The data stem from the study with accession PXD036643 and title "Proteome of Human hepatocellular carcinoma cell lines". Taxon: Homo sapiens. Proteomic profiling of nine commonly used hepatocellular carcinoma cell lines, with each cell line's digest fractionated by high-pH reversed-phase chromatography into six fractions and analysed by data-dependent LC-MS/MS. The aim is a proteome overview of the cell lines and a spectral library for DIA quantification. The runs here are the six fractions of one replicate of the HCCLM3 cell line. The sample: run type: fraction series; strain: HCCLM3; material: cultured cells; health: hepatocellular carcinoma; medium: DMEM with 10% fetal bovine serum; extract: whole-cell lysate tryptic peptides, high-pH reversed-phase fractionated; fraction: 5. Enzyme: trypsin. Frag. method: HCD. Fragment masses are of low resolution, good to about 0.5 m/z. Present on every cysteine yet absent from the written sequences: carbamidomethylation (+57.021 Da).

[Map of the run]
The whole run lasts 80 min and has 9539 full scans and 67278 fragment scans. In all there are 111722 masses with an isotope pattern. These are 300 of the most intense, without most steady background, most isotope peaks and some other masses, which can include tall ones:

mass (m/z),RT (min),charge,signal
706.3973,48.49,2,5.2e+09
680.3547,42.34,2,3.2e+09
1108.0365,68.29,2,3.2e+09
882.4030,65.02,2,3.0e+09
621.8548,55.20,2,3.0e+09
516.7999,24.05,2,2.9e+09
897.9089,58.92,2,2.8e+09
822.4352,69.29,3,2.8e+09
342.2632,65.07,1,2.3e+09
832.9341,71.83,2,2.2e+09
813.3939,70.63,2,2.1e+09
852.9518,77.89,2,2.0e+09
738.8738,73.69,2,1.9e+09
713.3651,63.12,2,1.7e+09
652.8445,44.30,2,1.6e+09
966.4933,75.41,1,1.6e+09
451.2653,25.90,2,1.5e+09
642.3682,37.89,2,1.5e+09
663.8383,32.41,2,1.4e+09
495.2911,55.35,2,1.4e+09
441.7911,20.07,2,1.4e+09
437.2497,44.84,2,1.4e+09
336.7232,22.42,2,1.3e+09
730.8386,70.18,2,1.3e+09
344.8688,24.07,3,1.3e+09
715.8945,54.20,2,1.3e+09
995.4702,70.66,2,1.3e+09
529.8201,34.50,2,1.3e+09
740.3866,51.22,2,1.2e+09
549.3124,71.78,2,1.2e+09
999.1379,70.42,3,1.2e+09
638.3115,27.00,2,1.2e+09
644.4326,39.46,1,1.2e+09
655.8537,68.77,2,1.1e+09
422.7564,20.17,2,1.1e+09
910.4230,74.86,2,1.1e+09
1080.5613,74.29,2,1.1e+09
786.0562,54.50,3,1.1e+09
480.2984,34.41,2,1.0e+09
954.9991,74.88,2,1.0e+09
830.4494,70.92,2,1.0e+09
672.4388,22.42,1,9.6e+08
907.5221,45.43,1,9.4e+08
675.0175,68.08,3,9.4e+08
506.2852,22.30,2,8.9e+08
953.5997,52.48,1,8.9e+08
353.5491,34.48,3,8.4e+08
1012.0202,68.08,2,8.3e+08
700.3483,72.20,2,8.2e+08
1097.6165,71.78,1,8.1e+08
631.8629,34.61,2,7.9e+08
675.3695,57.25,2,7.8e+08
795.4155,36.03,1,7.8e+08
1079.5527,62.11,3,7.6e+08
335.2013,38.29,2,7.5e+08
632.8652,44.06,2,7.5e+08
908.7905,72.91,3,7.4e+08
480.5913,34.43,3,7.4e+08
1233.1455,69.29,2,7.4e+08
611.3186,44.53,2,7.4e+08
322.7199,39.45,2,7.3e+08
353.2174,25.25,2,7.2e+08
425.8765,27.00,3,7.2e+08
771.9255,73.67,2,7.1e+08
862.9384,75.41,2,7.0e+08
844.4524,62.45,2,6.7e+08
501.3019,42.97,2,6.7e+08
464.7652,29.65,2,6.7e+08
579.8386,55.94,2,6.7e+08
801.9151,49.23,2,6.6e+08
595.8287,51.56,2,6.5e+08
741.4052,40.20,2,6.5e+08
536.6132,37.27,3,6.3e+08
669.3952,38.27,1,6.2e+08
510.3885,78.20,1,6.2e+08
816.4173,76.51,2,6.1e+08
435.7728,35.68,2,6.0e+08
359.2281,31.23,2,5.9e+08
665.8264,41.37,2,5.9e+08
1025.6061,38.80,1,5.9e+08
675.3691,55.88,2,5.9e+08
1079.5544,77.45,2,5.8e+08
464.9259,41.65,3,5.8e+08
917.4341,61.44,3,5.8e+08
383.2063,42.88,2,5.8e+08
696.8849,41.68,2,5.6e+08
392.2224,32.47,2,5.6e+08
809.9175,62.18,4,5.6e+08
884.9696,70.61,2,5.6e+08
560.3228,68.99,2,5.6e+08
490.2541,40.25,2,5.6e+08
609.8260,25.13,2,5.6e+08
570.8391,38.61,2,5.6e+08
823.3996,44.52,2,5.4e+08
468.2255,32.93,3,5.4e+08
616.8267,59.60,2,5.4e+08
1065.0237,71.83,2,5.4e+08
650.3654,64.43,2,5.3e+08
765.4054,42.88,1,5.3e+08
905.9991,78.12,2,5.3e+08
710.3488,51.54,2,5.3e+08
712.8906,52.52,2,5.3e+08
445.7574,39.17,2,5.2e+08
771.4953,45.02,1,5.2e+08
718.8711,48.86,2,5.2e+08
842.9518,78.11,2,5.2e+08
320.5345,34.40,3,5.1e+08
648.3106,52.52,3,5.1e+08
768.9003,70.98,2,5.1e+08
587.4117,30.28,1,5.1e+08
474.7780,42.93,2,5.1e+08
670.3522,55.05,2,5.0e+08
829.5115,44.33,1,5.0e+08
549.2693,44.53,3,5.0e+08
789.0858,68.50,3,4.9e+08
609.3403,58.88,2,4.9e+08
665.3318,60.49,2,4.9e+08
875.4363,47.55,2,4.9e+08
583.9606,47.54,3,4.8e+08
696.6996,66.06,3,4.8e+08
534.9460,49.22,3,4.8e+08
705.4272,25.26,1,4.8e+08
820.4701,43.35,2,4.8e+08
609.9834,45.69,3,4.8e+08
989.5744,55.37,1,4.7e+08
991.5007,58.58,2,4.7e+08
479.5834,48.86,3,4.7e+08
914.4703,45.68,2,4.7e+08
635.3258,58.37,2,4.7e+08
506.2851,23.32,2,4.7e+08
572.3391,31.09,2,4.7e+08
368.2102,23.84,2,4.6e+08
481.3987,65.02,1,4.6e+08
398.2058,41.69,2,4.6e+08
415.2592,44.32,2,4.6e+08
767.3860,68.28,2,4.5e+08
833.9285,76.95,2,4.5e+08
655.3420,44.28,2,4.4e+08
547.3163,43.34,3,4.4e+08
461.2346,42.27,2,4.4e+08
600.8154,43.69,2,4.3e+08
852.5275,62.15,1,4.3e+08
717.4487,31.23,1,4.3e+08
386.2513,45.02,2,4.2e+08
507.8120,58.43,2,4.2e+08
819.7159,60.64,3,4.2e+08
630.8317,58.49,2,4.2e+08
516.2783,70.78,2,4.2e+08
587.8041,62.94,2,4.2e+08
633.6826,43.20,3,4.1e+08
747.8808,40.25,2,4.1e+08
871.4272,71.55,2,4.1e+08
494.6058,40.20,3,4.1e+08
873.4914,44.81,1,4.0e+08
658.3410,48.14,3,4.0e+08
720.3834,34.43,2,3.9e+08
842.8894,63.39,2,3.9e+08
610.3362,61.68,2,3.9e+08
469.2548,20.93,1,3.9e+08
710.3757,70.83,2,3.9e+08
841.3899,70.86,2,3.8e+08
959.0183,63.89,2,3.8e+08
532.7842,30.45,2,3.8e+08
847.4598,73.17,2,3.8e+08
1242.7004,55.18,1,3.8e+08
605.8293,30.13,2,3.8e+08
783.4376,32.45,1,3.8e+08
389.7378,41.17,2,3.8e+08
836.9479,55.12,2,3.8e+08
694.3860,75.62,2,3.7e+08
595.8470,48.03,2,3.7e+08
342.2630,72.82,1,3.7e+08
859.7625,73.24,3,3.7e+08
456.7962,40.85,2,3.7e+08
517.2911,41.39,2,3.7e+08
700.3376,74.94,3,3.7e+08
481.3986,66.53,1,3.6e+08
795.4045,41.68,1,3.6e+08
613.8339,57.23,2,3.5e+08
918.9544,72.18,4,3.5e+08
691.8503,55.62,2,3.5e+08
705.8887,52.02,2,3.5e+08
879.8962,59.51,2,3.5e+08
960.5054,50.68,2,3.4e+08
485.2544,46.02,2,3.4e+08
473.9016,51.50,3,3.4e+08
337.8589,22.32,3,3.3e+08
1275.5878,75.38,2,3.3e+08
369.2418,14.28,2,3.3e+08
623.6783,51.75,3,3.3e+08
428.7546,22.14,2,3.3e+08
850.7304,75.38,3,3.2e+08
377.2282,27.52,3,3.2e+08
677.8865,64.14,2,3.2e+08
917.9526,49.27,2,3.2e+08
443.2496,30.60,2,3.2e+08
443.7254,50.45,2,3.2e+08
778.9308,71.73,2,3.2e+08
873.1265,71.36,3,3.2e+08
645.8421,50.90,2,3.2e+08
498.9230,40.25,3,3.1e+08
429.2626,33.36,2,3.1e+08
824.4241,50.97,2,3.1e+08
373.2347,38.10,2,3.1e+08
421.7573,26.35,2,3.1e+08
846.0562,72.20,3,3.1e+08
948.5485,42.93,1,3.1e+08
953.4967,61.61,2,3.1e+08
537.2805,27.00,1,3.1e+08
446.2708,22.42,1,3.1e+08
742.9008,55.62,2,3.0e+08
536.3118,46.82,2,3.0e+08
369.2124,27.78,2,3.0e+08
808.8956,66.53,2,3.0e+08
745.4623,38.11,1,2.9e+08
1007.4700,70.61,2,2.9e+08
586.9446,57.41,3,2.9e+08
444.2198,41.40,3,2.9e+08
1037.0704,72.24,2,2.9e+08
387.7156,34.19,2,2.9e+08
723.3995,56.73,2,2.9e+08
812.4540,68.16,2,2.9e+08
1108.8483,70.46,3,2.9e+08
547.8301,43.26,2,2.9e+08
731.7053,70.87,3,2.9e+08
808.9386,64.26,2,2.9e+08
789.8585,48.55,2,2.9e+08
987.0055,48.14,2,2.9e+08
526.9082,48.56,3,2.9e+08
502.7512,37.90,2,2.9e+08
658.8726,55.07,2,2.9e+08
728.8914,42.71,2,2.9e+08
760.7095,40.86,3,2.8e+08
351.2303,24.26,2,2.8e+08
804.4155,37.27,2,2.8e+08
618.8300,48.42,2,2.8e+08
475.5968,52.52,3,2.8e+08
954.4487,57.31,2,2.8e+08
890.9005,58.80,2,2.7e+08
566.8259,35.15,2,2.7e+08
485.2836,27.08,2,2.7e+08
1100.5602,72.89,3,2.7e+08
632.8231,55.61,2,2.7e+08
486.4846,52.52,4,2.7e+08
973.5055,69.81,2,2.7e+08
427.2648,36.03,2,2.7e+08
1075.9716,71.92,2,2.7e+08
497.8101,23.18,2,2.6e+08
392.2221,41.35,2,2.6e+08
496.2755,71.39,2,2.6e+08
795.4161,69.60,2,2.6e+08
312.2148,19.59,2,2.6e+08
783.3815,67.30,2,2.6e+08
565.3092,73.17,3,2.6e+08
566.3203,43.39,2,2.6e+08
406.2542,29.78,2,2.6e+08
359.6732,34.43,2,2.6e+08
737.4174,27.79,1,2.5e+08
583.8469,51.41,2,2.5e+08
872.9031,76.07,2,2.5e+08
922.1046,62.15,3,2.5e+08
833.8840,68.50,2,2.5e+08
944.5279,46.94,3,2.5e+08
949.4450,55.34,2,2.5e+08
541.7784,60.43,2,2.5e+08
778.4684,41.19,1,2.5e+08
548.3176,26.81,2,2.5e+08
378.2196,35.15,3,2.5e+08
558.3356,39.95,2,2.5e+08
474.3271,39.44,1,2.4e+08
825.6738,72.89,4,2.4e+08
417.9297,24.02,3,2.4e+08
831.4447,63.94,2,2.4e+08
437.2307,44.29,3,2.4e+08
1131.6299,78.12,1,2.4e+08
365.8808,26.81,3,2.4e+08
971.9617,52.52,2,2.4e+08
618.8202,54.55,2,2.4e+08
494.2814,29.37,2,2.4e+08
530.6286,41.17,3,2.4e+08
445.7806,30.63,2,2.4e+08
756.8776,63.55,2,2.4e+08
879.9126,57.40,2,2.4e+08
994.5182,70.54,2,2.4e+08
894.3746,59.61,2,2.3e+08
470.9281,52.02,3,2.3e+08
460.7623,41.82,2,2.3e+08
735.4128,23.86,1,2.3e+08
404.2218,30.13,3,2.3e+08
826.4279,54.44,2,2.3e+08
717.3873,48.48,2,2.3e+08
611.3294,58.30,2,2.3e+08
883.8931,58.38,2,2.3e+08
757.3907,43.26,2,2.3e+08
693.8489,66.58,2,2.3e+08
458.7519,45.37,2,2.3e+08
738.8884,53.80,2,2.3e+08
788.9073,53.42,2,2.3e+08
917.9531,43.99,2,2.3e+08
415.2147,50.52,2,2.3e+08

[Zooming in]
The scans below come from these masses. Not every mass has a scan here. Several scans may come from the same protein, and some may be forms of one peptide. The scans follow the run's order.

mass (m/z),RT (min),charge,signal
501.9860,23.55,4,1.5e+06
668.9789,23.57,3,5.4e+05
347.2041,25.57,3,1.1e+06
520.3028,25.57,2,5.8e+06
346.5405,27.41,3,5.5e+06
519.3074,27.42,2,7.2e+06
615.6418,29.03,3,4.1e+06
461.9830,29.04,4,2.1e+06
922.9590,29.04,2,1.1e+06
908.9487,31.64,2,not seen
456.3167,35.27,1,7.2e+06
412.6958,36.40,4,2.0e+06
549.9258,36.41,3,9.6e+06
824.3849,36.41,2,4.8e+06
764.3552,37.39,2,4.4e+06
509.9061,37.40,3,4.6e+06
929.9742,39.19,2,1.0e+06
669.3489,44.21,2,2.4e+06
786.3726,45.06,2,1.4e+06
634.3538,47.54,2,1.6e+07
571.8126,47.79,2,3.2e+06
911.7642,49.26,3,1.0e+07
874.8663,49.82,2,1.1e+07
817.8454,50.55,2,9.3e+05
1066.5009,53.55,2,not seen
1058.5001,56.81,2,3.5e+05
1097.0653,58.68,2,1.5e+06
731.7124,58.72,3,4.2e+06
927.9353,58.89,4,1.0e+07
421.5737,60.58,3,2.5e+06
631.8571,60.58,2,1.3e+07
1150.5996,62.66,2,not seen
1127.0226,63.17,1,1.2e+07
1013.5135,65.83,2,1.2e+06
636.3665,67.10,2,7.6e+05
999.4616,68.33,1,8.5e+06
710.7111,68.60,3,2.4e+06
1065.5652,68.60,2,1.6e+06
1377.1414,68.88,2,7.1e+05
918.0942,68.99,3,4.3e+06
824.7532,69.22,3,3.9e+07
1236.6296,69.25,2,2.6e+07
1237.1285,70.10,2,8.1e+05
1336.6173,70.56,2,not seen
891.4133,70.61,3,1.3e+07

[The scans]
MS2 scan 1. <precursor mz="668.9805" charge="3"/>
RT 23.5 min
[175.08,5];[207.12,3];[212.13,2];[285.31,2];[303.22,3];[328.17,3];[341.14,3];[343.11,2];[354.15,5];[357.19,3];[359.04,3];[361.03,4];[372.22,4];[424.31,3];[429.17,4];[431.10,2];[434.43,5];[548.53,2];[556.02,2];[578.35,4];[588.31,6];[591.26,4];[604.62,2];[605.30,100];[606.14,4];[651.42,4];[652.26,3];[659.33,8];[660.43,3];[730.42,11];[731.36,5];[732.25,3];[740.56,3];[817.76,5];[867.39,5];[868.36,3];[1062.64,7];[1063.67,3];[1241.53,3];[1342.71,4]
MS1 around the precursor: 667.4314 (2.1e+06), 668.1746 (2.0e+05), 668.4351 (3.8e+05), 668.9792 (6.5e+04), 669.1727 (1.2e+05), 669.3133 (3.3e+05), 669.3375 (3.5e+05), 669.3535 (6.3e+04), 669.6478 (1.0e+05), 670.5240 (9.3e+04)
Call: SFHGPHTTCLHAACGPVR
P(correct): 99%
Protein: Transmembrane protein 250 (TMEM250, H0YL14)
Assigned peaks: 175.08 = y1; 207.12 = a2; 372.22 = b3; 429.17 = b4; 588.31 = y5; 605.30 = b17-H2O+++; 659.33 = y6; 660.43 = y6 isotope; 730.42 = y7; 740.56 = y13++; 867.39 = y8; 868.36 = y8 isotope; 1241.53 = y11; 1342.71 = y12

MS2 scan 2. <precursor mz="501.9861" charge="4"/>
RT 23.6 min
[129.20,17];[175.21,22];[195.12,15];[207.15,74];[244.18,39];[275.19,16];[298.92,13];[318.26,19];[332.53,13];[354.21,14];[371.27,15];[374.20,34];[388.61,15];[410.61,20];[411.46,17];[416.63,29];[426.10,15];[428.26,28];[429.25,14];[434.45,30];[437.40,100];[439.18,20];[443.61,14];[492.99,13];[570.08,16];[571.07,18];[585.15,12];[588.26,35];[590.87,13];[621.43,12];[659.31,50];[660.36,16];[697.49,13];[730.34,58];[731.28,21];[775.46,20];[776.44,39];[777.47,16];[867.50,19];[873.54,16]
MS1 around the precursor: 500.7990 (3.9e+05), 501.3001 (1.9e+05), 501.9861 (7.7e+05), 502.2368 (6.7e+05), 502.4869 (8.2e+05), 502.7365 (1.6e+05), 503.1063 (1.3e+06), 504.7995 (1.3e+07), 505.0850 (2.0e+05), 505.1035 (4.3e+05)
Same neutral mass as scan 1, in a different charge state and at about the same time. Shared peaks include that scan's y1, y5, y6, y7 and y8.
Call: SFHGPHTTCLHAACGPVR
P(correct): 99%
Protein: Transmembrane protein 250 (TMEM250, H0YL14)
Assigned peaks: 175.21 = y1; 207.15 = a2; 354.21 = y3-NH3 or b3-H2O; 371.27 = y3; 426.10 = b11+++; 428.26 = y4; 434.45 = y8++; 571.07 = y10++; 588.26 = y5; 621.43 = y11++; 659.31 = y6; 660.36 = y6 isotope; 730.34 = y7; 731.28 = y7 isotope; 867.50 = y8

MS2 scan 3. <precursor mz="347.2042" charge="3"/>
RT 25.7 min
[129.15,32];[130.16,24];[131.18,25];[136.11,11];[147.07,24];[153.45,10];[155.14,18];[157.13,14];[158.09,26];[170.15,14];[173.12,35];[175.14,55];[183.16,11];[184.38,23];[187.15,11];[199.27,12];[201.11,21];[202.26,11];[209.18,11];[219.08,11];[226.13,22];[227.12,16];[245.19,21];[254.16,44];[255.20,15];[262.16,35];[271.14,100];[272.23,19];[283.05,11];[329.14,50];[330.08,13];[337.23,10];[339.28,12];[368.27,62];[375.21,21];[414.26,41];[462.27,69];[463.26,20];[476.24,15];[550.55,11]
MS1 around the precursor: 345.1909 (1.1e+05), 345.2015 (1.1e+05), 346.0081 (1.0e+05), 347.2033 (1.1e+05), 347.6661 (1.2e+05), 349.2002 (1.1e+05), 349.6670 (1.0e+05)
Call: NRPPLSLSR
P(correct): 99%
Protein: Large ribosomal subunit protein eL18 (RPL18, Q07020)
Assigned peaks: 136.11 = b2++; 157.13 = y1-H2O; 158.09 = y1-NH3; 175.14 = y1; 254.16 = b2-NH3; 262.16 = y2; 271.14 = b2; 368.27 = b3; 375.21 = y3; 462.27 = y4

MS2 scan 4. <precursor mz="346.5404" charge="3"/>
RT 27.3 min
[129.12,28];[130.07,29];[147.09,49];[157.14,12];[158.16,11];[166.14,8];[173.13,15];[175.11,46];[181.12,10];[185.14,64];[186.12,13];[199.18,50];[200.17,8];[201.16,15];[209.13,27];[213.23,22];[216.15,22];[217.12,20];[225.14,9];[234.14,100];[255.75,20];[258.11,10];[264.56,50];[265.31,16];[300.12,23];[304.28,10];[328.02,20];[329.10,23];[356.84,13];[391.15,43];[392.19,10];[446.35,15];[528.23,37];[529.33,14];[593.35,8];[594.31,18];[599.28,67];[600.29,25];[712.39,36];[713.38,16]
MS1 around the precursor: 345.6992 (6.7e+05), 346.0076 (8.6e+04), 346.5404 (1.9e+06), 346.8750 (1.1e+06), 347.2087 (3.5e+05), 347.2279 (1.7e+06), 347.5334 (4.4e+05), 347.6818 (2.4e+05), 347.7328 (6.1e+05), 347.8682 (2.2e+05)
Call: LIVLAHSER
P(correct): 99%
Protein: NAD(P)H dehydrogenase [quinone] 1 (NQO1, P15559)
Assigned peaks: 157.14 = y1-H2O; 175.11 = y1; 199.18 = a2; 209.13 = b2-H2O; 255.75 = b5++ or y4-H2O++; 264.56 = y4++; 300.12 = y5++; 304.28 = y2; 356.84 = y6++; 391.15 = y3; 392.19 = y3 isotope; 528.23 = y4; 529.33 = y4 isotope; 599.28 = y5; 600.29 = y5 isotope; 712.39 = y6; 713.38 = y6 isotope

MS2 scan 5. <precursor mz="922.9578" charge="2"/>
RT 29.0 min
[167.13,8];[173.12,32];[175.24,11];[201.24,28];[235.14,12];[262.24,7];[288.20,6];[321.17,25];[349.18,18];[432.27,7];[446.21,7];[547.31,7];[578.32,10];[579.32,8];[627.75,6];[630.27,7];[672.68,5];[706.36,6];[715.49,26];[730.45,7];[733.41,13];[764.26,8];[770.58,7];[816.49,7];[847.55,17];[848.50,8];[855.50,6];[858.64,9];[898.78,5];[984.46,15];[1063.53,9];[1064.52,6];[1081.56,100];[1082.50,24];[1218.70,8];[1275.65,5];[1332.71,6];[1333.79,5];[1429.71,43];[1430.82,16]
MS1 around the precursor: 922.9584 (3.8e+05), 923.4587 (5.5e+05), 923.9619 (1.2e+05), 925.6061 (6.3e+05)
Call: SLSQPGGHPHNWTAISR
P(correct): 99%
Protein: Nucleoporin NDC1 (NDC1, Q9BTX1)
Assigned peaks: 173.12 = a2; 175.24 = y1; 201.24 = b2; 262.24 = y2; 288.20 = b3; 446.21 = y4; 547.31 = y5; 706.36 = y13-H2O++; 715.49 = y13++ or y6-H2O; 733.41 = y6; 764.26 = b8; 770.58 = y14-H2O++; 847.55 = y7; 848.50 = y7 isotope; 984.46 = y8; 1063.53 = y9-H2O; 1081.56 = y9; 1082.50 = y9 isotope; 1218.70 = y10; 1275.65 = y11; 1332.71 = y12; 1333.79 = y12 isotope; 1429.71 = y13; 1430.82 = y13 isotope

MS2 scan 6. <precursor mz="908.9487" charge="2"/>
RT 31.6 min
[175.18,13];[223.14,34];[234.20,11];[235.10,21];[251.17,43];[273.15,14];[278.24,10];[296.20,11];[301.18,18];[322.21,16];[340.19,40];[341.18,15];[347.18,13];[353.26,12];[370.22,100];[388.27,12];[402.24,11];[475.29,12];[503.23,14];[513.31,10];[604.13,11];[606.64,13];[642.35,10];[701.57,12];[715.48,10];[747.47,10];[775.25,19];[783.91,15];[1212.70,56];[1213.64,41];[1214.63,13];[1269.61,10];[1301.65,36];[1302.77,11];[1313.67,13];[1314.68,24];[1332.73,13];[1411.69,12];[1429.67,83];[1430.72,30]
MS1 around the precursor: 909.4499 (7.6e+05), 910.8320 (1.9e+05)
Call: HLHPIQTSFQEATASK, carrying a sodium ion in place of a proton (+21.982 Da) at an undetermined site
P(correct): 40%
Protein: Nuclear pore membrane glycoprotein 210 (NUP210, Q8TEM1), if the peptide is right
Assigned peaks: 223.14 = a2; 234.20 = y2; 251.17 = b2; 370.22 = b3-H2O; 388.27 = b3; 715.48 = y13++; 1314.68 = y12-H2O; 1332.73 = y12; 1411.69 = b12; 1429.67 = y13; 1430.72 = y13 isotope

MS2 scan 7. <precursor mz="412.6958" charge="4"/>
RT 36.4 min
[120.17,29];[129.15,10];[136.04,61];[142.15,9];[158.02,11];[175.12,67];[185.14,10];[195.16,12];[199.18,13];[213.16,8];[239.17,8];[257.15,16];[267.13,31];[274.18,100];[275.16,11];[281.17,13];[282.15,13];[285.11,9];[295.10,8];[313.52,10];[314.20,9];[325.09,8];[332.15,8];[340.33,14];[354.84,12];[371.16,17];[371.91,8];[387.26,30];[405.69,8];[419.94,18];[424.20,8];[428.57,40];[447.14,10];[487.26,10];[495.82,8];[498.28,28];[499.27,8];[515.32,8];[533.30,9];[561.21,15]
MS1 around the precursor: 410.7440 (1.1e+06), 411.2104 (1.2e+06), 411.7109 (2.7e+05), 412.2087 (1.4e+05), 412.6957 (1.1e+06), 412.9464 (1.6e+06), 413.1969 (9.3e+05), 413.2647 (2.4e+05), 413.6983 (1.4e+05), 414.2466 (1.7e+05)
Call: FFHGHDNYDQLVR
P(correct): 99%
Protein: Casein kinase II subunit alpha (CSNK2A1, P68400)
Assigned peaks: 120.17 = immonium F; 136.04 = immonium Y; 175.12 = y1; 257.15 = y2-NH3; 267.13 = a2; 274.18 = y2; 295.10 = b2; 371.16 = b6++; 387.26 = y3; 428.57 = b7++; 498.28 = y4-NH3; 499.27 = y4-NH3 isotope; 515.32 = y4

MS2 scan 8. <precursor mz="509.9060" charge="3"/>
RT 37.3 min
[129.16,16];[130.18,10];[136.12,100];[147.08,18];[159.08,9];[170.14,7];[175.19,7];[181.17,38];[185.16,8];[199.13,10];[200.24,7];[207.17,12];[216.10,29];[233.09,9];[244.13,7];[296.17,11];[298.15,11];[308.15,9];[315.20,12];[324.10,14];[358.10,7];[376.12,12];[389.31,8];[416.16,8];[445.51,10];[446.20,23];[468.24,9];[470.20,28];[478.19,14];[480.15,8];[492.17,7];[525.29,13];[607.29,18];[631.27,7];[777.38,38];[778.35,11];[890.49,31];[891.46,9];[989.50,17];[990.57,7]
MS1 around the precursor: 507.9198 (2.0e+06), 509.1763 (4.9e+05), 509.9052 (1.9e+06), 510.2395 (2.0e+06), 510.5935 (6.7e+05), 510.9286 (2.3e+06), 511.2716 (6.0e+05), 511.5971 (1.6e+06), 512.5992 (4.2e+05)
Call: YCSQVLGLHCYK
P(correct): 99%
Protein: E3 ubiquitin/ISG15 ligase TRIM25 (TRIM25, Q14258)
Assigned peaks: 129.16 = y1-H2O; 136.12 = immonium Y; 147.08 = y1; 296.17 = a2; 324.10 = b2; 376.12 = b6++; 389.31 = y6++; 446.20 = y7++; 470.20 = y3; 607.29 = y4; 777.38 = y6; 778.35 = y6 isotope; 890.49 = y7; 891.46 = y7 isotope; 989.50 = y8; 990.57 = y8 isotope

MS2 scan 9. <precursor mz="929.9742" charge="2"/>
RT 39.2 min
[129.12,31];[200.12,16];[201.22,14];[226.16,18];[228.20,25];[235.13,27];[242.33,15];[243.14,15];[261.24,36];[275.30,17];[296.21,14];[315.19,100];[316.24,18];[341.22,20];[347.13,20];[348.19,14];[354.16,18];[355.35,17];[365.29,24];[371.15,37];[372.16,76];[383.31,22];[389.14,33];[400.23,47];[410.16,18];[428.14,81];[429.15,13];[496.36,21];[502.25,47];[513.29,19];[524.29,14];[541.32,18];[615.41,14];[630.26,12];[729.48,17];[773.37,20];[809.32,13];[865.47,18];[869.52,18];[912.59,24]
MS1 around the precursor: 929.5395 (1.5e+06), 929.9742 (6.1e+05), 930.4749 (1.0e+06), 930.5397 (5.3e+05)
Call: LNHPYFNDLDNQIKK
P(correct): 55%
Protein: Cyclin-dependent kinase 1 (CDK1, P06493), if the peptide is right
Assigned peaks: 129.12 = y1-H2O; 200.12 = a2; 228.20 = b2; 275.30 = y2; 347.13 = b3-H2O; 365.29 = b3; 615.41 = b10++; 630.26 = y5; 869.52 = b7-NH3

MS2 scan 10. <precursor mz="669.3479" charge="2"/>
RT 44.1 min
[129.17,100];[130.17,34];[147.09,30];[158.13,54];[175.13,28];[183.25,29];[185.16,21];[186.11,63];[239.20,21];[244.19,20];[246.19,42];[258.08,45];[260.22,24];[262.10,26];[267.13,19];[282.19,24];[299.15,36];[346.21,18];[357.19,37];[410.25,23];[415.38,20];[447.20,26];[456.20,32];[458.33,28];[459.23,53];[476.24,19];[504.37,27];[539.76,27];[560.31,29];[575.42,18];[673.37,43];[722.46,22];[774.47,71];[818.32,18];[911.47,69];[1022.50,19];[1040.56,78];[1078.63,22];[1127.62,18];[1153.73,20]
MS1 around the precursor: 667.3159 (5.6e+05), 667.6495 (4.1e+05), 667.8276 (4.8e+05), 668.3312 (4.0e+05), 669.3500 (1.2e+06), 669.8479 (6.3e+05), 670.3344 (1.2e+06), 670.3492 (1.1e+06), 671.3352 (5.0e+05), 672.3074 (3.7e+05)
Call: KMPCVFVTEVK
P(correct): 99%
Protein: RNA ligase 1 (RLIG1, Q8N999)
Assigned peaks: 129.17 = y1-H2O; 147.09 = y1; 246.19 = y2; 260.22 = b2; 357.19 = b3; 458.33 = y4-H2O; 476.24 = y4; 539.76 = y9++; 575.42 = y5; 722.46 = y6; 1078.63 = y9

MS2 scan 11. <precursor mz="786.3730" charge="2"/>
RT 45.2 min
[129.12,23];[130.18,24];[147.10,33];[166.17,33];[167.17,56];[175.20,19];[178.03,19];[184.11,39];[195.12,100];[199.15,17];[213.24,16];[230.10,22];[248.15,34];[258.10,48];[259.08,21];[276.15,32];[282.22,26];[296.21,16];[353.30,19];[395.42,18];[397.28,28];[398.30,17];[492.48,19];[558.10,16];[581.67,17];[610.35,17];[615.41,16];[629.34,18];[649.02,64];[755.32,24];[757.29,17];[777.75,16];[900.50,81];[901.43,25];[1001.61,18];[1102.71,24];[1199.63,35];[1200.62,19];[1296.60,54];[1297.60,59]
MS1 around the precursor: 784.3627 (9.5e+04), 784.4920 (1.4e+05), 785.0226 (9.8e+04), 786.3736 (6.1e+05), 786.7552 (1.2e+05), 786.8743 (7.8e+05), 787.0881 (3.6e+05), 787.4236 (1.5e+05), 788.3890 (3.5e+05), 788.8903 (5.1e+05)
Call: QM[Oxidation]PPTTPSSSFFTK
P(correct): 99%
Protein: Gamma-interferon-inducible protein 16 (IFI16, Q16666)
Assigned peaks: 129.12 = y1-H2O; 130.18 = y1-NH3; 147.10 = y1; 230.10 = y2-H2O; 248.15 = y2 or a2; 258.10 = b2-H2O; 276.15 = b2; 395.42 = y3; 492.48 = y9-H2O++; 629.34 = y5; 649.02 = y12++; 900.50 = y8; 901.43 = y8 isotope; 1001.61 = y9; 1102.71 = y10; 1199.63 = y11; 1200.62 = y11 isotope; 1296.60 = y12

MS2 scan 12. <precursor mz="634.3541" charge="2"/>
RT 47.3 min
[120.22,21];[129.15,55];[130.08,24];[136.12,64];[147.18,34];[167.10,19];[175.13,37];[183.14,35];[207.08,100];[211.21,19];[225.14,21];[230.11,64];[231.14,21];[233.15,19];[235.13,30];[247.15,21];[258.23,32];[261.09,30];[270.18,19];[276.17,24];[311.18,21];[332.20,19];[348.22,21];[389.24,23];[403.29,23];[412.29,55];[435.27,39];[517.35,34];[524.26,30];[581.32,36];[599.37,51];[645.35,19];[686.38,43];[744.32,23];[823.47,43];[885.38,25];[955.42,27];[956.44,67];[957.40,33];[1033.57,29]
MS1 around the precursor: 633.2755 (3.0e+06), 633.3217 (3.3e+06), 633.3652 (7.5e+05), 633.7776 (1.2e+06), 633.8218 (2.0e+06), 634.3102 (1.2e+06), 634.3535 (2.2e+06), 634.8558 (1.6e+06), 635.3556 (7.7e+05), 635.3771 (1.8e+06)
Call: unknown

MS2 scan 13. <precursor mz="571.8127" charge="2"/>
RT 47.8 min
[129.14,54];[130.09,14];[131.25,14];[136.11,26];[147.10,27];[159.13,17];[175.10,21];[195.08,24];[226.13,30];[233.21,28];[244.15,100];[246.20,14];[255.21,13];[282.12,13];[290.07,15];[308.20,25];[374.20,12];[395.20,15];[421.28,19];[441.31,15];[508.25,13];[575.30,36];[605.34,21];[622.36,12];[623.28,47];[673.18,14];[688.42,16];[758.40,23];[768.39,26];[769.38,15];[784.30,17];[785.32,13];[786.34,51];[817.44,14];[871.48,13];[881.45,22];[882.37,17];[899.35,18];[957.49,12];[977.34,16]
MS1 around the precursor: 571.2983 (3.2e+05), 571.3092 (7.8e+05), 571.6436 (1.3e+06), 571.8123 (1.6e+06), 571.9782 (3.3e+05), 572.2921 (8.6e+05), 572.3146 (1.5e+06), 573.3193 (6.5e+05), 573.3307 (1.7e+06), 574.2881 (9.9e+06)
Call: HGLISDYIPK
P(correct): 99%
Protein: Ribonuclease H2 subunit B (RNASEH2B, Q5TBB1)
Assigned peaks: 129.14 = y1-H2O; 136.11 = immonium Y; 147.10 = y1; 195.08 = b2; 226.13 = y2-H2O; 244.15 = y2; 290.07 = b3-H2O; 308.20 = b3; 421.28 = b4; 508.25 = b5; 605.34 = b6-H2O; 623.28 = b6; 758.40 = a7; 768.39 = b7-H2O; 769.38 = b7-H2O isotope; 786.34 = b7; 817.44 = y7-H2O; 871.48 = a8; 881.45 = b8-H2O; 899.35 = b8

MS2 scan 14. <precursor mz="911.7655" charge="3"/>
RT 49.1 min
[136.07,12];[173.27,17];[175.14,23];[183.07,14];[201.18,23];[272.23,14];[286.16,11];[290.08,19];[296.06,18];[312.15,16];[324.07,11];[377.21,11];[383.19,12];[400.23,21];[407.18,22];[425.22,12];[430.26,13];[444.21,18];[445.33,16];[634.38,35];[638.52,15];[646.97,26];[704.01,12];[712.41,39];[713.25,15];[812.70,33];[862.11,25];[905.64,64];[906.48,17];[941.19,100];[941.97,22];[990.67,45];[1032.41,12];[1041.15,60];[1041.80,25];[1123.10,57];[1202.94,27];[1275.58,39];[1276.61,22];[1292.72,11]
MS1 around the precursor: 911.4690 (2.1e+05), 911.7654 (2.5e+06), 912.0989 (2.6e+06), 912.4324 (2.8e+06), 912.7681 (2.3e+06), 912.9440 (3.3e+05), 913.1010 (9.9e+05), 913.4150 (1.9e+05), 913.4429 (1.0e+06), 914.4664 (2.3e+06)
Call: LSECYTVASVAEMPQNYRPHPQR
P(correct): 99%
Protein: E3 ubiquitin/ISG15 ligase TRIM25 (TRIM25, Q14258)
Assigned peaks: 136.07 = immonium Y; 173.27 = a2; 175.14 = y1; 183.07 = b2-H2O; 201.18 = b2; 286.16 = y2-NH3; 312.15 = b3-H2O; 383.19 = y3-NH3; 400.23 = y3; 634.38 = y5; 646.97 = b12-H2O++ or y10++; 712.41 = y11++; 812.70 = y13++; 862.11 = y14++; 905.64 = y15++; 941.19 = y16++; 990.67 = y17++; 1041.15 = y18++; 1202.94 = y20++; 1275.58 = y10-NH3; 1276.61 = y10-NH3 isotope; 1292.72 = y10

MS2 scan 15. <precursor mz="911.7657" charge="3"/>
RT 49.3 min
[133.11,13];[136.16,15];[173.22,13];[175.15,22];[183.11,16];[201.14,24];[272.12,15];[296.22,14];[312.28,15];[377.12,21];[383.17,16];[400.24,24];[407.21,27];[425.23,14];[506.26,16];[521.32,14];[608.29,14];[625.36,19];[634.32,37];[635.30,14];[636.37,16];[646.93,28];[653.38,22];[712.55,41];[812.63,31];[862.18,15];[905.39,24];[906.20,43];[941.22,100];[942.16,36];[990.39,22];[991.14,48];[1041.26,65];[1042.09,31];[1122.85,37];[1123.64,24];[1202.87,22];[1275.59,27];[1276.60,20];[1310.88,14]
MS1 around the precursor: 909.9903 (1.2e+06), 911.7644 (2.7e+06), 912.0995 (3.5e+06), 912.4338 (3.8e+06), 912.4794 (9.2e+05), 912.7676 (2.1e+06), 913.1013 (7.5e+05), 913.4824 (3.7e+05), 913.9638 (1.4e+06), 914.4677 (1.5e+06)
The same precursor as scan 14 and at about the same time. Shared peaks include that scan's y11++, y13++, y14++, y15++, y16++, y17++, y18++ and y20++.
Call: LSECYTVASVAEMPQNYRPHPQR
P(correct): 99%
Protein: E3 ubiquitin/ISG15 ligase TRIM25 (TRIM25, Q14258)
Assigned peaks: 136.16 = immonium Y; 173.22 = a2; 175.15 = y1; 183.11 = b2-H2O; 201.14 = b2; 383.17 = y3-NH3; 400.24 = y3; 506.26 = b9++; 625.36 = a5; 634.32 = y5; 646.93 = b12-H2O++ or y10++; 653.38 = b5; 712.55 = y11++; 812.63 = y13++; 862.18 = y14++; 905.39 = y15++; 941.22 = y16++; 990.39 = y17++; 1041.26 = y18++; 1122.85 = y19++; 1202.87 = y20++; 1275.59 = y10-NH3; 1276.60 = y10-NH3 isotope; 1310.88 = y22++

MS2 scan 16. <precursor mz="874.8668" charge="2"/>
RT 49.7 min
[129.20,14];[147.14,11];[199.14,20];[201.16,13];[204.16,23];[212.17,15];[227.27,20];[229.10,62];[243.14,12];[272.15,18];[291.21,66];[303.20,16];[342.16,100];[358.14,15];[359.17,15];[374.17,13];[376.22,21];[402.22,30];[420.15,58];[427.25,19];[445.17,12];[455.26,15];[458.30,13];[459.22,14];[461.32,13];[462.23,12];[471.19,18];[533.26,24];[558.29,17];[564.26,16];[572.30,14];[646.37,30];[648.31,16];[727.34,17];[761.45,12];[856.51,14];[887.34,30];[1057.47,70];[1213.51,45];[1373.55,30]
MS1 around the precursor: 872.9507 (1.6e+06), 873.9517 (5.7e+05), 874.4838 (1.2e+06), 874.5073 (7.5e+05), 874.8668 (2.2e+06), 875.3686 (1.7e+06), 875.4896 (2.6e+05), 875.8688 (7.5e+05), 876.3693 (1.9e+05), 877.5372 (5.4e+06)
Call: NNFCGVGICYGSMNR
P(correct): 99%
Protein: E3 ubiquitin/ISG15 ligase TRIM25 (TRIM25, Q14258)
Assigned peaks: 201.16 = a2; 212.17 = b2-NH3; 229.10 = b2; 272.15 = y2-NH3; 358.14 = b3-H2O; 359.17 = b3-NH3; 376.22 = b3; 402.22 = y3-H2O; 420.15 = y3; 564.26 = y5; 727.34 = y6; 887.34 = y7; 1057.47 = y9; 1213.51 = y11; 1373.55 = y12

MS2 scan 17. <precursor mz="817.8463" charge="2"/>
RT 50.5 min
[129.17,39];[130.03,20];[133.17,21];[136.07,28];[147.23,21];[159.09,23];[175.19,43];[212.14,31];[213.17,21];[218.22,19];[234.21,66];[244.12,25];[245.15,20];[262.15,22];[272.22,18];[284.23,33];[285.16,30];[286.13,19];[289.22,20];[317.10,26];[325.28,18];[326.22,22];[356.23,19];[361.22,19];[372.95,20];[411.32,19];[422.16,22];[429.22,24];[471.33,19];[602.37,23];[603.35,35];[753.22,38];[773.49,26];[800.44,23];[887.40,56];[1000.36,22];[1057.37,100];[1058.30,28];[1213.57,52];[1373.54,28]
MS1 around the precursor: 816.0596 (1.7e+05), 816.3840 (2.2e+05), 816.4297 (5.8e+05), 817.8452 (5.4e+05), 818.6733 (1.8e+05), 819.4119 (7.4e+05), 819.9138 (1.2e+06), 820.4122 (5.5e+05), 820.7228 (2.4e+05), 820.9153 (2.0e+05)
Relative to scan 16, this peptide measures about 114.04 Da lighter. Recurring here: scan 16's y7, y9, y11 and y12. Shifted by that mass: scan 16's b3 to 262.15 (b2 here).
Call: NFCGVGICYGSMNR
P(correct): 99%
Protein: E3 ubiquitin/ISG15 ligase TRIM25 (TRIM25, Q14258)
Assigned peaks: 136.07 = immonium Y; 175.19 = y1; 234.21 = a2; 244.12 = b2-H2O; 262.15 = b2; 272.22 = y2-NH3; 289.22 = y2; 422.16 = b3; 887.40 = y7; 1000.36 = y8; 1057.37 = y9; 1058.30 = y9 isotope; 1213.57 = y11; 1373.54 = y12

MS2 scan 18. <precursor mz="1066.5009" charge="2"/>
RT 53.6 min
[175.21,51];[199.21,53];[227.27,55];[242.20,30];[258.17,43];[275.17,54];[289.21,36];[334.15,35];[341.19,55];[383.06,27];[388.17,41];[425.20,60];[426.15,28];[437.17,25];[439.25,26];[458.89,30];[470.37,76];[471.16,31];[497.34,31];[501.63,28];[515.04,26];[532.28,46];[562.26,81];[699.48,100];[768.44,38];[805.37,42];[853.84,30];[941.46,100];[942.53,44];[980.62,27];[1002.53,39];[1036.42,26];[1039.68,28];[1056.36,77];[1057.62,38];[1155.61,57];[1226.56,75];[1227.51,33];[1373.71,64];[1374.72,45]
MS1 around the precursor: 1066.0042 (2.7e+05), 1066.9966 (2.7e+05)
Call: MM[Oxidation]FPPPGQSYPDSALPPQR
P(correct): 45%
Not ruled out: M[Oxidation]MFPPPGQSYPDSALPPQR - 40%; LLNCQEFAVDLEHHSYR picked at isotope +1 - 5%
Protein: Melanoma inhibitory activity protein 2 (MIA2, Q96PC5) (or a close relative)
Assigned peaks (top candidate): 175.21 = y1; 383.06 = y3-NH3; 497.34 = y4; 768.44 = y7; 805.37 = y15++; 853.84 = y16++; 980.62 = y9; 1057.62 = precursor-H2O++

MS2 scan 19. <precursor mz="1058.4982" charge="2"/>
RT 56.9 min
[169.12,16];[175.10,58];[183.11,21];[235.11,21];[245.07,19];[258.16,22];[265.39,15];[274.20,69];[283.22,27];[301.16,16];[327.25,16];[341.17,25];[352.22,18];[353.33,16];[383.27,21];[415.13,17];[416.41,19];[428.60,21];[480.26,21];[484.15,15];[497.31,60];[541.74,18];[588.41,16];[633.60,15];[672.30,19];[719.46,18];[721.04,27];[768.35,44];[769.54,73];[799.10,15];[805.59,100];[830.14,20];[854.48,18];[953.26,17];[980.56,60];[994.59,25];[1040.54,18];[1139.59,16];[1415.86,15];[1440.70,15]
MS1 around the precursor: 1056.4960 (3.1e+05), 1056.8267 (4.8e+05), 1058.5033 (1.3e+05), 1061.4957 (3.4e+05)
Call: MMFPPPGQSYPDSALPPQR
P(correct): 90%
Protein: Melanoma inhibitory activity protein 2 (MIA2, Q96PC5) (or a close relative)
Assigned peaks: 175.10 = y1; 235.11 = a2; 245.07 = b2-H2O; 383.27 = y3-NH3; 480.26 = y4-NH3; 497.31 = y4; 768.35 = y7; 805.59 = y15++; 980.56 = y9; 1415.86 = y13

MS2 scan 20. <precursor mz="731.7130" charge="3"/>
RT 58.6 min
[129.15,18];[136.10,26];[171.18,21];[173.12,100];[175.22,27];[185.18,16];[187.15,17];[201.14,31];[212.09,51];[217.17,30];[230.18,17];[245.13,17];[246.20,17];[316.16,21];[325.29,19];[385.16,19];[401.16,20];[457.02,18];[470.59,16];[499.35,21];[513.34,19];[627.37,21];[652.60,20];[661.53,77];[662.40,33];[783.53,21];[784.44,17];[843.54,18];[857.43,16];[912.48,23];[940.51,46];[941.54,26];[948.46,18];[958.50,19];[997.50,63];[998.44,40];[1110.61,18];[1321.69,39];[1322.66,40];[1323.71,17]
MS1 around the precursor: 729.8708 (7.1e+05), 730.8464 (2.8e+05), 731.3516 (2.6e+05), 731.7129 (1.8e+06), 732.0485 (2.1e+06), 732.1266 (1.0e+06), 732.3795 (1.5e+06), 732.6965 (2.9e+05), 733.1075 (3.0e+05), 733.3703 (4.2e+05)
Call: SLDNPTPFPNLGPSENPLKR
P(correct): 99%
Protein: Interferon regulatory factor 3 (IRF3, Q14653)
Assigned peaks: 173.12 = a2; 175.22 = y1; 201.14 = b2; 316.16 = b3; 499.35 = y9++; 513.34 = y4; 627.37 = y5; 652.60 = y12-H2O++; 661.53 = y12++; 783.53 = y14++; 843.54 = y7; 940.51 = y8; 941.54 = y8 isotope; 997.50 = y9; 998.44 = y9 isotope; 1110.61 = y10; 1321.69 = y12

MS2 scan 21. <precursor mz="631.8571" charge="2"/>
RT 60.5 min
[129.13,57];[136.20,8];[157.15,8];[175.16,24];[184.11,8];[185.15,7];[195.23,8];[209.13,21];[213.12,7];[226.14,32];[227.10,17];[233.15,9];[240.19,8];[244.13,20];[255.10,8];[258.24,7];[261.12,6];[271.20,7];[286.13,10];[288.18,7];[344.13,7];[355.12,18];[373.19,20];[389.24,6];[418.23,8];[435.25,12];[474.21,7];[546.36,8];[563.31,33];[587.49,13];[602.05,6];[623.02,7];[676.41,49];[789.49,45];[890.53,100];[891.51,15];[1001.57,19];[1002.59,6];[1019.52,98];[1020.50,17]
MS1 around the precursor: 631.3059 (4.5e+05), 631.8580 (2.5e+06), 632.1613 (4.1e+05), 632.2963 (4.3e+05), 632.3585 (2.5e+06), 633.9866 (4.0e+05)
Call: DKETLIQFLR
P(correct): 99%
Protein: E3 ubiquitin-protein ligase UBR4 (UBR4, Q5T4S7)
Assigned peaks: 157.15 = y1-H2O; 175.16 = y1; 226.14 = b2-H2O; 244.13 = b2; 271.20 = y2-NH3; 288.18 = y2; 355.12 = b3-H2O; 373.19 = b3; 418.23 = y3-NH3; 435.25 = y3; 474.21 = b4; 546.36 = y4-NH3; 563.31 = y4; 587.49 = b5; 623.02 = precursor-H2O++; 676.41 = y5; 789.49 = y6; 890.53 = y7; 891.51 = y7 isotope; 1001.57 = y8-H2O; 1019.52 = y8; 1020.50 = y8 isotope

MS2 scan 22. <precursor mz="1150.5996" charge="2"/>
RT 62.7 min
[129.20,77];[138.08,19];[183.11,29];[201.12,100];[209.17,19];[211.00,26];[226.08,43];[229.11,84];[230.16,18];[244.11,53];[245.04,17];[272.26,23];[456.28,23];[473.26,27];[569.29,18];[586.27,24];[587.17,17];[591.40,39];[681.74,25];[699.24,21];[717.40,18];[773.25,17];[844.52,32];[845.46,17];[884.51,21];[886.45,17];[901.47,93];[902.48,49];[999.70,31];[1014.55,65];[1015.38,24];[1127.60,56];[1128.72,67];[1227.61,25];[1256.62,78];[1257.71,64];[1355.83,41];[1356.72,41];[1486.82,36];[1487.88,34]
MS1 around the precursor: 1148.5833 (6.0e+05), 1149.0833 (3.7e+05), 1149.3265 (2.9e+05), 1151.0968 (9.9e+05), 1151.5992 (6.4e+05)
Call: EVLDKNDMVELLGPRPFAEK
P(correct): 99%
Protein: Mitochondrial inner membrane m-AAA protease component AFG3L2 (AFG3L2, Q9Y4W6)
Assigned peaks: 201.12 = a2; 211.00 = b2-H2O; 229.11 = b2; 591.40 = y5; 699.24 = b6; 844.52 = y7; 845.46 = y7 isotope; 884.51 = y8-NH3; 901.47 = y8; 902.48 = y8 isotope; 1014.55 = y9; 1015.38 = y9 isotope; 1127.60 = y10; 1256.62 = y11; 1257.71 = y11 isotope; 1355.83 = y12; 1356.72 = y12 isotope; 1486.82 = y13; 1487.88 = y13 isotope

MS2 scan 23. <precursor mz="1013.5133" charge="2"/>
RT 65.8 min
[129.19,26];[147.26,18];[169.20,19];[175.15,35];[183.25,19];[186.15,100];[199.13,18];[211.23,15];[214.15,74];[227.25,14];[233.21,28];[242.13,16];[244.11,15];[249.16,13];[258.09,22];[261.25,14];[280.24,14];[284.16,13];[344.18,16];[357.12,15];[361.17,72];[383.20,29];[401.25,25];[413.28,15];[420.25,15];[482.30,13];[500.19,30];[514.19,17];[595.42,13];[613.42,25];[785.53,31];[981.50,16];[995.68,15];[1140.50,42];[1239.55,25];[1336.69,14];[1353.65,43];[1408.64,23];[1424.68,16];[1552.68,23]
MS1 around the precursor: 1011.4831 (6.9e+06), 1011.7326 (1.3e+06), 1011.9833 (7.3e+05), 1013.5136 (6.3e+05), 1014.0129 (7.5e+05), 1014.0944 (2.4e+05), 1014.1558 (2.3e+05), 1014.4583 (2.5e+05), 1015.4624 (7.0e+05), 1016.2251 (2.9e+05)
Call: NVFIAQNVASLQELGGSEK, carrying a sodium ion in place of a proton (+21.982 Da) at an undetermined site
P(correct): 40%
Protein: E3 ubiquitin-protein ligase UBR4 (UBR4, Q5T4S7), if the peptide is right
Assigned peaks: 129.19 = y1-H2O; 147.26 = y1; 186.15 = a2; 214.15 = b2; 258.09 = y2-H2O; 344.18 = b3-NH3; 361.17 = b3; 420.25 = y4; 1140.50 = y11; 1239.55 = y12; 1336.69 = y13-NH3; 1353.65 = y13; 1552.68 = y15

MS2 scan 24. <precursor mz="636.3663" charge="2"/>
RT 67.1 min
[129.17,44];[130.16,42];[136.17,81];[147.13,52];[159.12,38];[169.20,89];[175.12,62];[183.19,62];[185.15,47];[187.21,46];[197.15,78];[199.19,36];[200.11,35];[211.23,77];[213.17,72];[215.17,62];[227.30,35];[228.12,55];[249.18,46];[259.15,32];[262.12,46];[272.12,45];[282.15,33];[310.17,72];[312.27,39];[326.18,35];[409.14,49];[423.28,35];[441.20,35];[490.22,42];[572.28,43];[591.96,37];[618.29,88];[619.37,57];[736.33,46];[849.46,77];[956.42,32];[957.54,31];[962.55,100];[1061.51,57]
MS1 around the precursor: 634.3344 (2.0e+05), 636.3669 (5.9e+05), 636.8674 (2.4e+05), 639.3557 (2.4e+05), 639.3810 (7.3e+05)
Call: LPVILMDETLK
P(correct): 99%
Protein: Sarcoplasmic/endoplasmic reticulum calcium ATPase 2 (ATP2A2, P16615)
Assigned peaks: 147.13 = y1; 183.19 = a2; 211.23 = b2; 282.15 = a3; 310.17 = b3; 423.28 = b4; 490.22 = y4; 736.33 = y6; 849.46 = y7; 962.55 = y8; 1061.51 = y9

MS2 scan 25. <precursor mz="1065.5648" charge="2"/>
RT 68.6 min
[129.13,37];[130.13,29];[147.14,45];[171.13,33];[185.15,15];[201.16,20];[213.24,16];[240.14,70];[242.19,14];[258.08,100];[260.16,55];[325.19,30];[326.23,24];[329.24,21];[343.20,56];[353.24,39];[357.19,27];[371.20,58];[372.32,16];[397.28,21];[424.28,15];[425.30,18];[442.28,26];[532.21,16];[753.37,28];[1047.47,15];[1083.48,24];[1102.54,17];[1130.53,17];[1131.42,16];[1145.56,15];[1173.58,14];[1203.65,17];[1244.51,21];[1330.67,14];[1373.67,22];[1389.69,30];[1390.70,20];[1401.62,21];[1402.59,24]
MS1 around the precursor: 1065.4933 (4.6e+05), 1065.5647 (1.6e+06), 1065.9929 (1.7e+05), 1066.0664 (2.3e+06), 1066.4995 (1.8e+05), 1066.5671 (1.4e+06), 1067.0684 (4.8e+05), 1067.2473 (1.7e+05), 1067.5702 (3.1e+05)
Call: LGSLVAAEWRPEEGFVELK
P(correct): 90%
Protein: tRNA-splicing endonuclease subunit Sen54 (TSEN54, Q7Z6J9)
Assigned peaks: 129.13 = y1-H2O; 147.14 = y1; 171.13 = b2; 240.14 = b3-H2O; 242.19 = y2-H2O; 258.08 = b3; 260.16 = y2; 343.20 = a4; 353.24 = b4-H2O; 371.20 = b4; 372.32 = b4 isotope; 442.28 = a5; 1047.47 = y9; 1083.48 = b10; 1203.65 = y10; 1389.69 = y11; 1390.70 = y11 isotope

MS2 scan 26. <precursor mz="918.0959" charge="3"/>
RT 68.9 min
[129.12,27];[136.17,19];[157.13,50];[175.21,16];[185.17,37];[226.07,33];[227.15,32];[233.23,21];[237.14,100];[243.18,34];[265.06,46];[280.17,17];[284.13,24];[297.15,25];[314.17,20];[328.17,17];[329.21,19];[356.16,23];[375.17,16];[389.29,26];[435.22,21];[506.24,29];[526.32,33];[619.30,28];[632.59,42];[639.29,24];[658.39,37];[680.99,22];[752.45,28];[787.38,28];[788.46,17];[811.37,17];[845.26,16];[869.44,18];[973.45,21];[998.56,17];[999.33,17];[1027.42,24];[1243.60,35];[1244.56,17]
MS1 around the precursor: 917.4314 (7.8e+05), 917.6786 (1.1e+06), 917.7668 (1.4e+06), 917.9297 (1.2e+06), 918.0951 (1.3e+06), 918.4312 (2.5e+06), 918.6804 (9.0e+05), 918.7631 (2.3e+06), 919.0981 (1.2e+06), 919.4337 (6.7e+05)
Call: TYINQLSMNSPEMSECDILHTLR
P(correct): 90%
Protein: E3 ubiquitin-protein ligase UBR4 (UBR4, Q5T4S7)
Assigned peaks: 136.17 = immonium Y; 157.13 = y1-H2O; 175.21 = y1; 237.14 = a2; 265.06 = b2; 389.29 = y3; 526.32 = y4; 639.29 = y5; 680.99 = b12-H2O++; 752.45 = y6; 1027.42 = y8; 1243.60 = y10

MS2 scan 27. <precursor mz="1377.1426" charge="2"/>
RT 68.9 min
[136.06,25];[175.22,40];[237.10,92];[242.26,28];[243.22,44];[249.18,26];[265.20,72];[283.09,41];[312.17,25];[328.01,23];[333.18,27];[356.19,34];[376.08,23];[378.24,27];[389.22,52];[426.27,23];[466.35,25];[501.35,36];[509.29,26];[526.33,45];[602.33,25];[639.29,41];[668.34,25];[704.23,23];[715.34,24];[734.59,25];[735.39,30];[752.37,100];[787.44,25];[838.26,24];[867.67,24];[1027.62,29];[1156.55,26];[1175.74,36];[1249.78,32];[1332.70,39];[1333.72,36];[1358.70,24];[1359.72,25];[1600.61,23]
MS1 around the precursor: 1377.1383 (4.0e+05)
Call: TYINQLSMNSPEMSECDILHTLR picked at isotope +1
P(correct): 99%
Protein: E3 ubiquitin-protein ligase UBR4 (UBR4, Q5T4S7)
Assigned peaks: 136.06 = immonium Y; 175.22 = y1; 237.10 = a2; 265.20 = b2; 378.24 = b3; 389.22 = y3; 509.29 = y4-NH3; 526.33 = y4; 602.33 = b5-H2O; 639.29 = y5; 715.34 = b6-H2O; 734.59 = y6-H2O; 752.37 = y6 or y12++; 867.67 = y7; 1027.62 = y8; 1156.55 = y9; 1249.78 = b11; 1600.61 = y13

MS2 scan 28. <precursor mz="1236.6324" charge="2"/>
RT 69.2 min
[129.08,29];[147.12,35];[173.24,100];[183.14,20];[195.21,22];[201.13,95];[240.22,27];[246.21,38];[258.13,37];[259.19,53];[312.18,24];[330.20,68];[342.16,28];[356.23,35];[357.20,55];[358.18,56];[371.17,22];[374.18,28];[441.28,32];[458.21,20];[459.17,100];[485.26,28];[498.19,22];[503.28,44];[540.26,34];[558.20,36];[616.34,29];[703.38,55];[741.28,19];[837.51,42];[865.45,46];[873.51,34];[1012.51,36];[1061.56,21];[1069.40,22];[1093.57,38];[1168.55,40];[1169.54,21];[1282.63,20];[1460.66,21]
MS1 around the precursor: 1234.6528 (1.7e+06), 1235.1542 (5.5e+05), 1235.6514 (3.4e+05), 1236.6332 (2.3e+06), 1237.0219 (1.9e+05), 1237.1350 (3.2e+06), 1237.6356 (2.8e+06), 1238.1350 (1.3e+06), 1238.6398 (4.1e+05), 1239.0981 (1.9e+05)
Call: TVEEVLGHFGVNESTGLSLEQVK
P(correct): 99%
Protein: Sarcoplasmic/endoplasmic reticulum calcium ATPase 2 (ATP2A2, P16615)
Assigned peaks: 129.08 = y1-H2O; 147.12 = y1; 173.24 = a2; 183.14 = b2-H2O; 201.13 = b2; 246.21 = y2; 312.18 = b3-H2O; 330.20 = b3; 356.23 = y3-H2O; 357.20 = y3-NH3; 374.18 = y3; 441.28 = b4-H2O; 459.17 = b4; 485.26 = y4-H2O; 503.28 = y4; 540.26 = b5-H2O; 558.20 = b5; 616.34 = y5; 703.38 = y6; 865.45 = b8; 873.51 = y8; 1012.51 = b9; 1061.56 = y10; 1069.40 = b10; 1168.55 = b11; 1169.54 = b11 isotope; 1282.63 = b12; 1460.66 = y14

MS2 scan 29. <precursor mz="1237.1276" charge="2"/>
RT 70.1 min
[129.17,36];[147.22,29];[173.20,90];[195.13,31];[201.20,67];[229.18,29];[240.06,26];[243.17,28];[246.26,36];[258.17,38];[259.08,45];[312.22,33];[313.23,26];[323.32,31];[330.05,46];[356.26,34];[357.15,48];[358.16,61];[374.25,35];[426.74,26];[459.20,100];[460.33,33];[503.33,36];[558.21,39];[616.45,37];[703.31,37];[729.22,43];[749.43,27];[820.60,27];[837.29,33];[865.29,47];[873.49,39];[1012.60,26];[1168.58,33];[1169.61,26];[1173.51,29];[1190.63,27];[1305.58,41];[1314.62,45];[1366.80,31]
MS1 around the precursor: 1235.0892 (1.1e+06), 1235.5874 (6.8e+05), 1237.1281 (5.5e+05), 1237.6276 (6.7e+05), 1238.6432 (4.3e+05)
Relative to scan 28, the neutral mass is about 0.99 Da heavier. Recurring here: that scan's b11, y1, y2, y3, y4, y5, y6 and y8.
Call: TVEEVLGHFGVN[Deamidated]ESTGLSLEQVK
P(correct): 80%
Not ruled out: TVEEVLGHFGVNESTGLSLEQVK picked at isotope +1 - 15%
Deamidation and a 13C precursor both add about 1 Da.
Protein: Sarcoplasmic/endoplasmic reticulum calcium ATPase 2 (ATP2A2, P16615)
Assigned peaks (top candidate): 129.17 = y1-H2O; 147.22 = y1; 173.20 = a2; 201.20 = b2; 229.18 = y2-NH3; 246.26 = y2; 312.22 = b3-H2O; 330.05 = b3; 356.26 = y3-H2O; 374.25 = y3; 459.20 = b4; 460.33 = b4 isotope; 503.33 = y4; 558.21 = b5; 616.45 = y5; 703.31 = y6; 820.60 = b16-H2O++; 865.29 = b8; 873.49 = y8; 1012.60 = b9; 1168.58 = b11; 1169.61 = b11 isotope; 1173.51 = y11-NH3; 1190.63 = y11; 1305.58 = y12

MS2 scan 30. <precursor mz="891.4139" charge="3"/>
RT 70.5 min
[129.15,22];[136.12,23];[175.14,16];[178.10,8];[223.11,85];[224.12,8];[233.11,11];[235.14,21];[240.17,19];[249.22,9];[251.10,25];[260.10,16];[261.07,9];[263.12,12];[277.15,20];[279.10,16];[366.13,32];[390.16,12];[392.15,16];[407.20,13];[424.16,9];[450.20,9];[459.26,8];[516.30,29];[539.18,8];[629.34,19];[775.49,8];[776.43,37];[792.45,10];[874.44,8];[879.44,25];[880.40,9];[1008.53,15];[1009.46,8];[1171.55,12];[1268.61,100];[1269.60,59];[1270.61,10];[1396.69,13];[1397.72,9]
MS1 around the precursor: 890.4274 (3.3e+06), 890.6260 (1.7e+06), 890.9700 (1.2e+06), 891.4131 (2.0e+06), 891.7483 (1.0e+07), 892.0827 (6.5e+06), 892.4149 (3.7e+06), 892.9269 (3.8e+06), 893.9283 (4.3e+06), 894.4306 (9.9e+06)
Call: SYDFEFMQVEKPYESYIGANVR
P(correct): 99%
Protein: Vacuolar protein sorting-associated protein 26A (VPS26A, O75436)
Assigned peaks: 136.12 = immonium Y; 175.14 = y1; 223.11 = a2; 233.11 = b2-H2O; 251.10 = b2; 366.13 = b3; 459.26 = y4; 516.30 = y5; 629.34 = y6; 775.49 = y7-NH3; 792.45 = y7; 879.44 = y8; 880.40 = y8 isotope; 1008.53 = y9; 1009.46 = y9 isotope; 1171.55 = y10; 1268.61 = y11; 1269.60 = y11 isotope; 1396.69 = y12; 1397.72 = y12 isotope

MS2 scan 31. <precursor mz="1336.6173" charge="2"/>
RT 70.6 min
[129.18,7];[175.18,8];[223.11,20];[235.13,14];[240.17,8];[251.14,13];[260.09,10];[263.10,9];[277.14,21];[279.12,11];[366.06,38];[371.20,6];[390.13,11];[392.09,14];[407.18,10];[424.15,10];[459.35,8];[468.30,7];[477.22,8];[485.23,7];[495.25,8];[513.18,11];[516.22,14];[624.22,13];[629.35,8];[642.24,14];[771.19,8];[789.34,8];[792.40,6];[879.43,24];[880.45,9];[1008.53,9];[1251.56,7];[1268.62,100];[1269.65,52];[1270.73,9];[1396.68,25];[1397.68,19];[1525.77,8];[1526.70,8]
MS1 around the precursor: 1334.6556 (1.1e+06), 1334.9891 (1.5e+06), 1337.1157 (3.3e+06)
Same neutral mass as scan 30, at another charge and at about the same time. The peaks in common include that scan's y4, y5, y6, y7, y8, y9, y11 and y12.
Call: SYDFEFMQVEKPYESYIGANVR
P(correct): 99%
Protein: Vacuolar protein sorting-associated protein 26A (VPS26A, O75436)
Assigned peaks: 175.18 = y1; 223.11 = a2; 251.14 = b2; 366.06 = b3; 371.20 = y3-NH3; 459.35 = y4; 485.23 = a4; 495.25 = b4-H2O; 513.18 = b4; 516.22 = y5; 624.22 = b5-H2O; 629.35 = y6; 642.24 = b5; 771.19 = b6-H2O; 789.34 = b6; 792.40 = y7; 879.43 = y8; 880.45 = y8 isotope; 1008.53 = y9; 1251.56 = y11-NH3; 1268.62 = y11; 1269.65 = y11 isotope; 1396.68 = y12; 1397.68 = y12 isotope; 1525.77 = y13; 1526.70 = y13 isotope

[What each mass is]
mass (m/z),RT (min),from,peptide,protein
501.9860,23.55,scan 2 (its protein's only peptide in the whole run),SFHGPHTTCLHAACGPVR,TMEM250 (rests on one peptide)
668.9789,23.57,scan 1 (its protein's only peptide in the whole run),SFHGPHTTCLHAACGPVR,TMEM250 (rests on one peptide)
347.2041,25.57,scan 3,NRPPLSLSR,RPL18
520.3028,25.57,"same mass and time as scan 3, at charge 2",NRPPLSLSR,RPL18
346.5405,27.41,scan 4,LIVLAHSER,NQO1
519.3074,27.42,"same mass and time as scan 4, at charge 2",LIVLAHSER,NQO1
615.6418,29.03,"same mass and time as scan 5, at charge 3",SLSQPGGHPHNWTAISR,NDC1
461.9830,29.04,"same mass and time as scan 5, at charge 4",SLSQPGGHPHNWTAISR,NDC1
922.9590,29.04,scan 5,SLSQPGGHPHNWTAISR,NDC1
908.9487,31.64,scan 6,HLHPIQTSFQEATASK with a sodium ion in place of a proton (+21.982 Da); the site is not settled (only a guess),"NUP210, if the peptide is right"
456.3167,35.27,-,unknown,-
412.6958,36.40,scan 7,FFHGHDNYDQLVR,CSNK2A1
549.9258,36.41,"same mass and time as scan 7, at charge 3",FFHGHDNYDQLVR,CSNK2A1
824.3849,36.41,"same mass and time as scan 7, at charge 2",FFHGHDNYDQLVR,CSNK2A1
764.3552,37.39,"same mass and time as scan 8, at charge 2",YCSQVLGLHCYK,TRIM25
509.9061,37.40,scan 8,YCSQVLGLHCYK,TRIM25
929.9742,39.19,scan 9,LNHPYFNDLDNQIKK (uncertain),"CDK1, if the peptide is right"
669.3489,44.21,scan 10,KMPCVFVTEVK,RLIG1
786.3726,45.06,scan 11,QM[Oxidation]PPTTPSSSFFTK,IFI16
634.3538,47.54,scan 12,unknown,-
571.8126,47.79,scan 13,HGLISDYIPK,RNASEH2B
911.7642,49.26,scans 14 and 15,LSECYTVASVAEMPQNYRPHPQR,TRIM25
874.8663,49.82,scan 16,NNFCGVGICYGSMNR,TRIM25
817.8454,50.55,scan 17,NFCGVGICYGSMNR,TRIM25
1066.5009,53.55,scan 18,MM[Oxidation]FPPPGQSYPDSALPPQR (modification uncertain),MIA2 (or a close relative)
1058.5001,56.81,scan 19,MMFPPPGQSYPDSALPPQR,MIA2 (or a close relative)
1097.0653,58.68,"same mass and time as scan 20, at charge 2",SLDNPTPFPNLGPSENPLKR,IRF3
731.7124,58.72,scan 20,SLDNPTPFPNLGPSENPLKR,IRF3
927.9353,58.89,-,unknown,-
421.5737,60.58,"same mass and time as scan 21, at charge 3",DKETLIQFLR,UBR4
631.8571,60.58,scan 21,DKETLIQFLR,UBR4
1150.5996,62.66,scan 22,EVLDKNDMVELLGPRPFAEK,AFG3L2
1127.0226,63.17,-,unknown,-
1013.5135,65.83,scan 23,NVFIAQNVASLQELGGSEK with a sodium ion in place of a proton (+21.982 Da); the site is not settled (only a guess),"UBR4, if the peptide is right"
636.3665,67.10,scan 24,LPVILMDETLK,ATP2A2
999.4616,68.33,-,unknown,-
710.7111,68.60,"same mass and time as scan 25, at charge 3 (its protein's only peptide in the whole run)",LGSLVAAEWRPEEGFVELK,TSEN54 (rests on one peptide)
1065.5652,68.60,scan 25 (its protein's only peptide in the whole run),LGSLVAAEWRPEEGFVELK,TSEN54 (rests on one peptide)
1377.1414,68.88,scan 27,TYINQLSMNSPEMSECDILHTLR picked at isotope +1,UBR4
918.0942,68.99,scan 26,TYINQLSMNSPEMSECDILHTLR,UBR4
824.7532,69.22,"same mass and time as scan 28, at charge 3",TVEEVLGHFGVNESTGLSLEQVK,ATP2A2
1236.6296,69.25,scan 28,TVEEVLGHFGVNESTGLSLEQVK,ATP2A2
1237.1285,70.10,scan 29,TVEEVLGHFGVN[Deamidated]ESTGLSLEQVK (uncertain),ATP2A2
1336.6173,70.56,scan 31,SYDFEFMQVEKPYESYIGANVR,VPS26A
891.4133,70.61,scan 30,SYDFEFMQVEKPYESYIGANVR,VPS26A

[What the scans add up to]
- Scans 8, 14, 15, 16 and 17: 4 peptides of E3 ubiquitin/ISG15 ligase TRIM25 (TRIM25, Q14258). These scans cover residues 472-494, 497-508 and 521-535 of its 630 residues.
- Scans 21, 26 and 27: 2 peptides of E3 ubiquitin-protein ligase UBR4 (UBR4, Q5T4S7). These scans cover residues 1018-1040 and 3404-3413 of its 5183 residues. Scan 23 may belong here too.
- Scans 24, 28 and 29: 2 peptides of Sarcoplasmic/endoplasmic reticulum calcium ATPase 2 (ATP2A2, P16615). These scans cover residues 8-30 and 974-984 of its 1042 residues.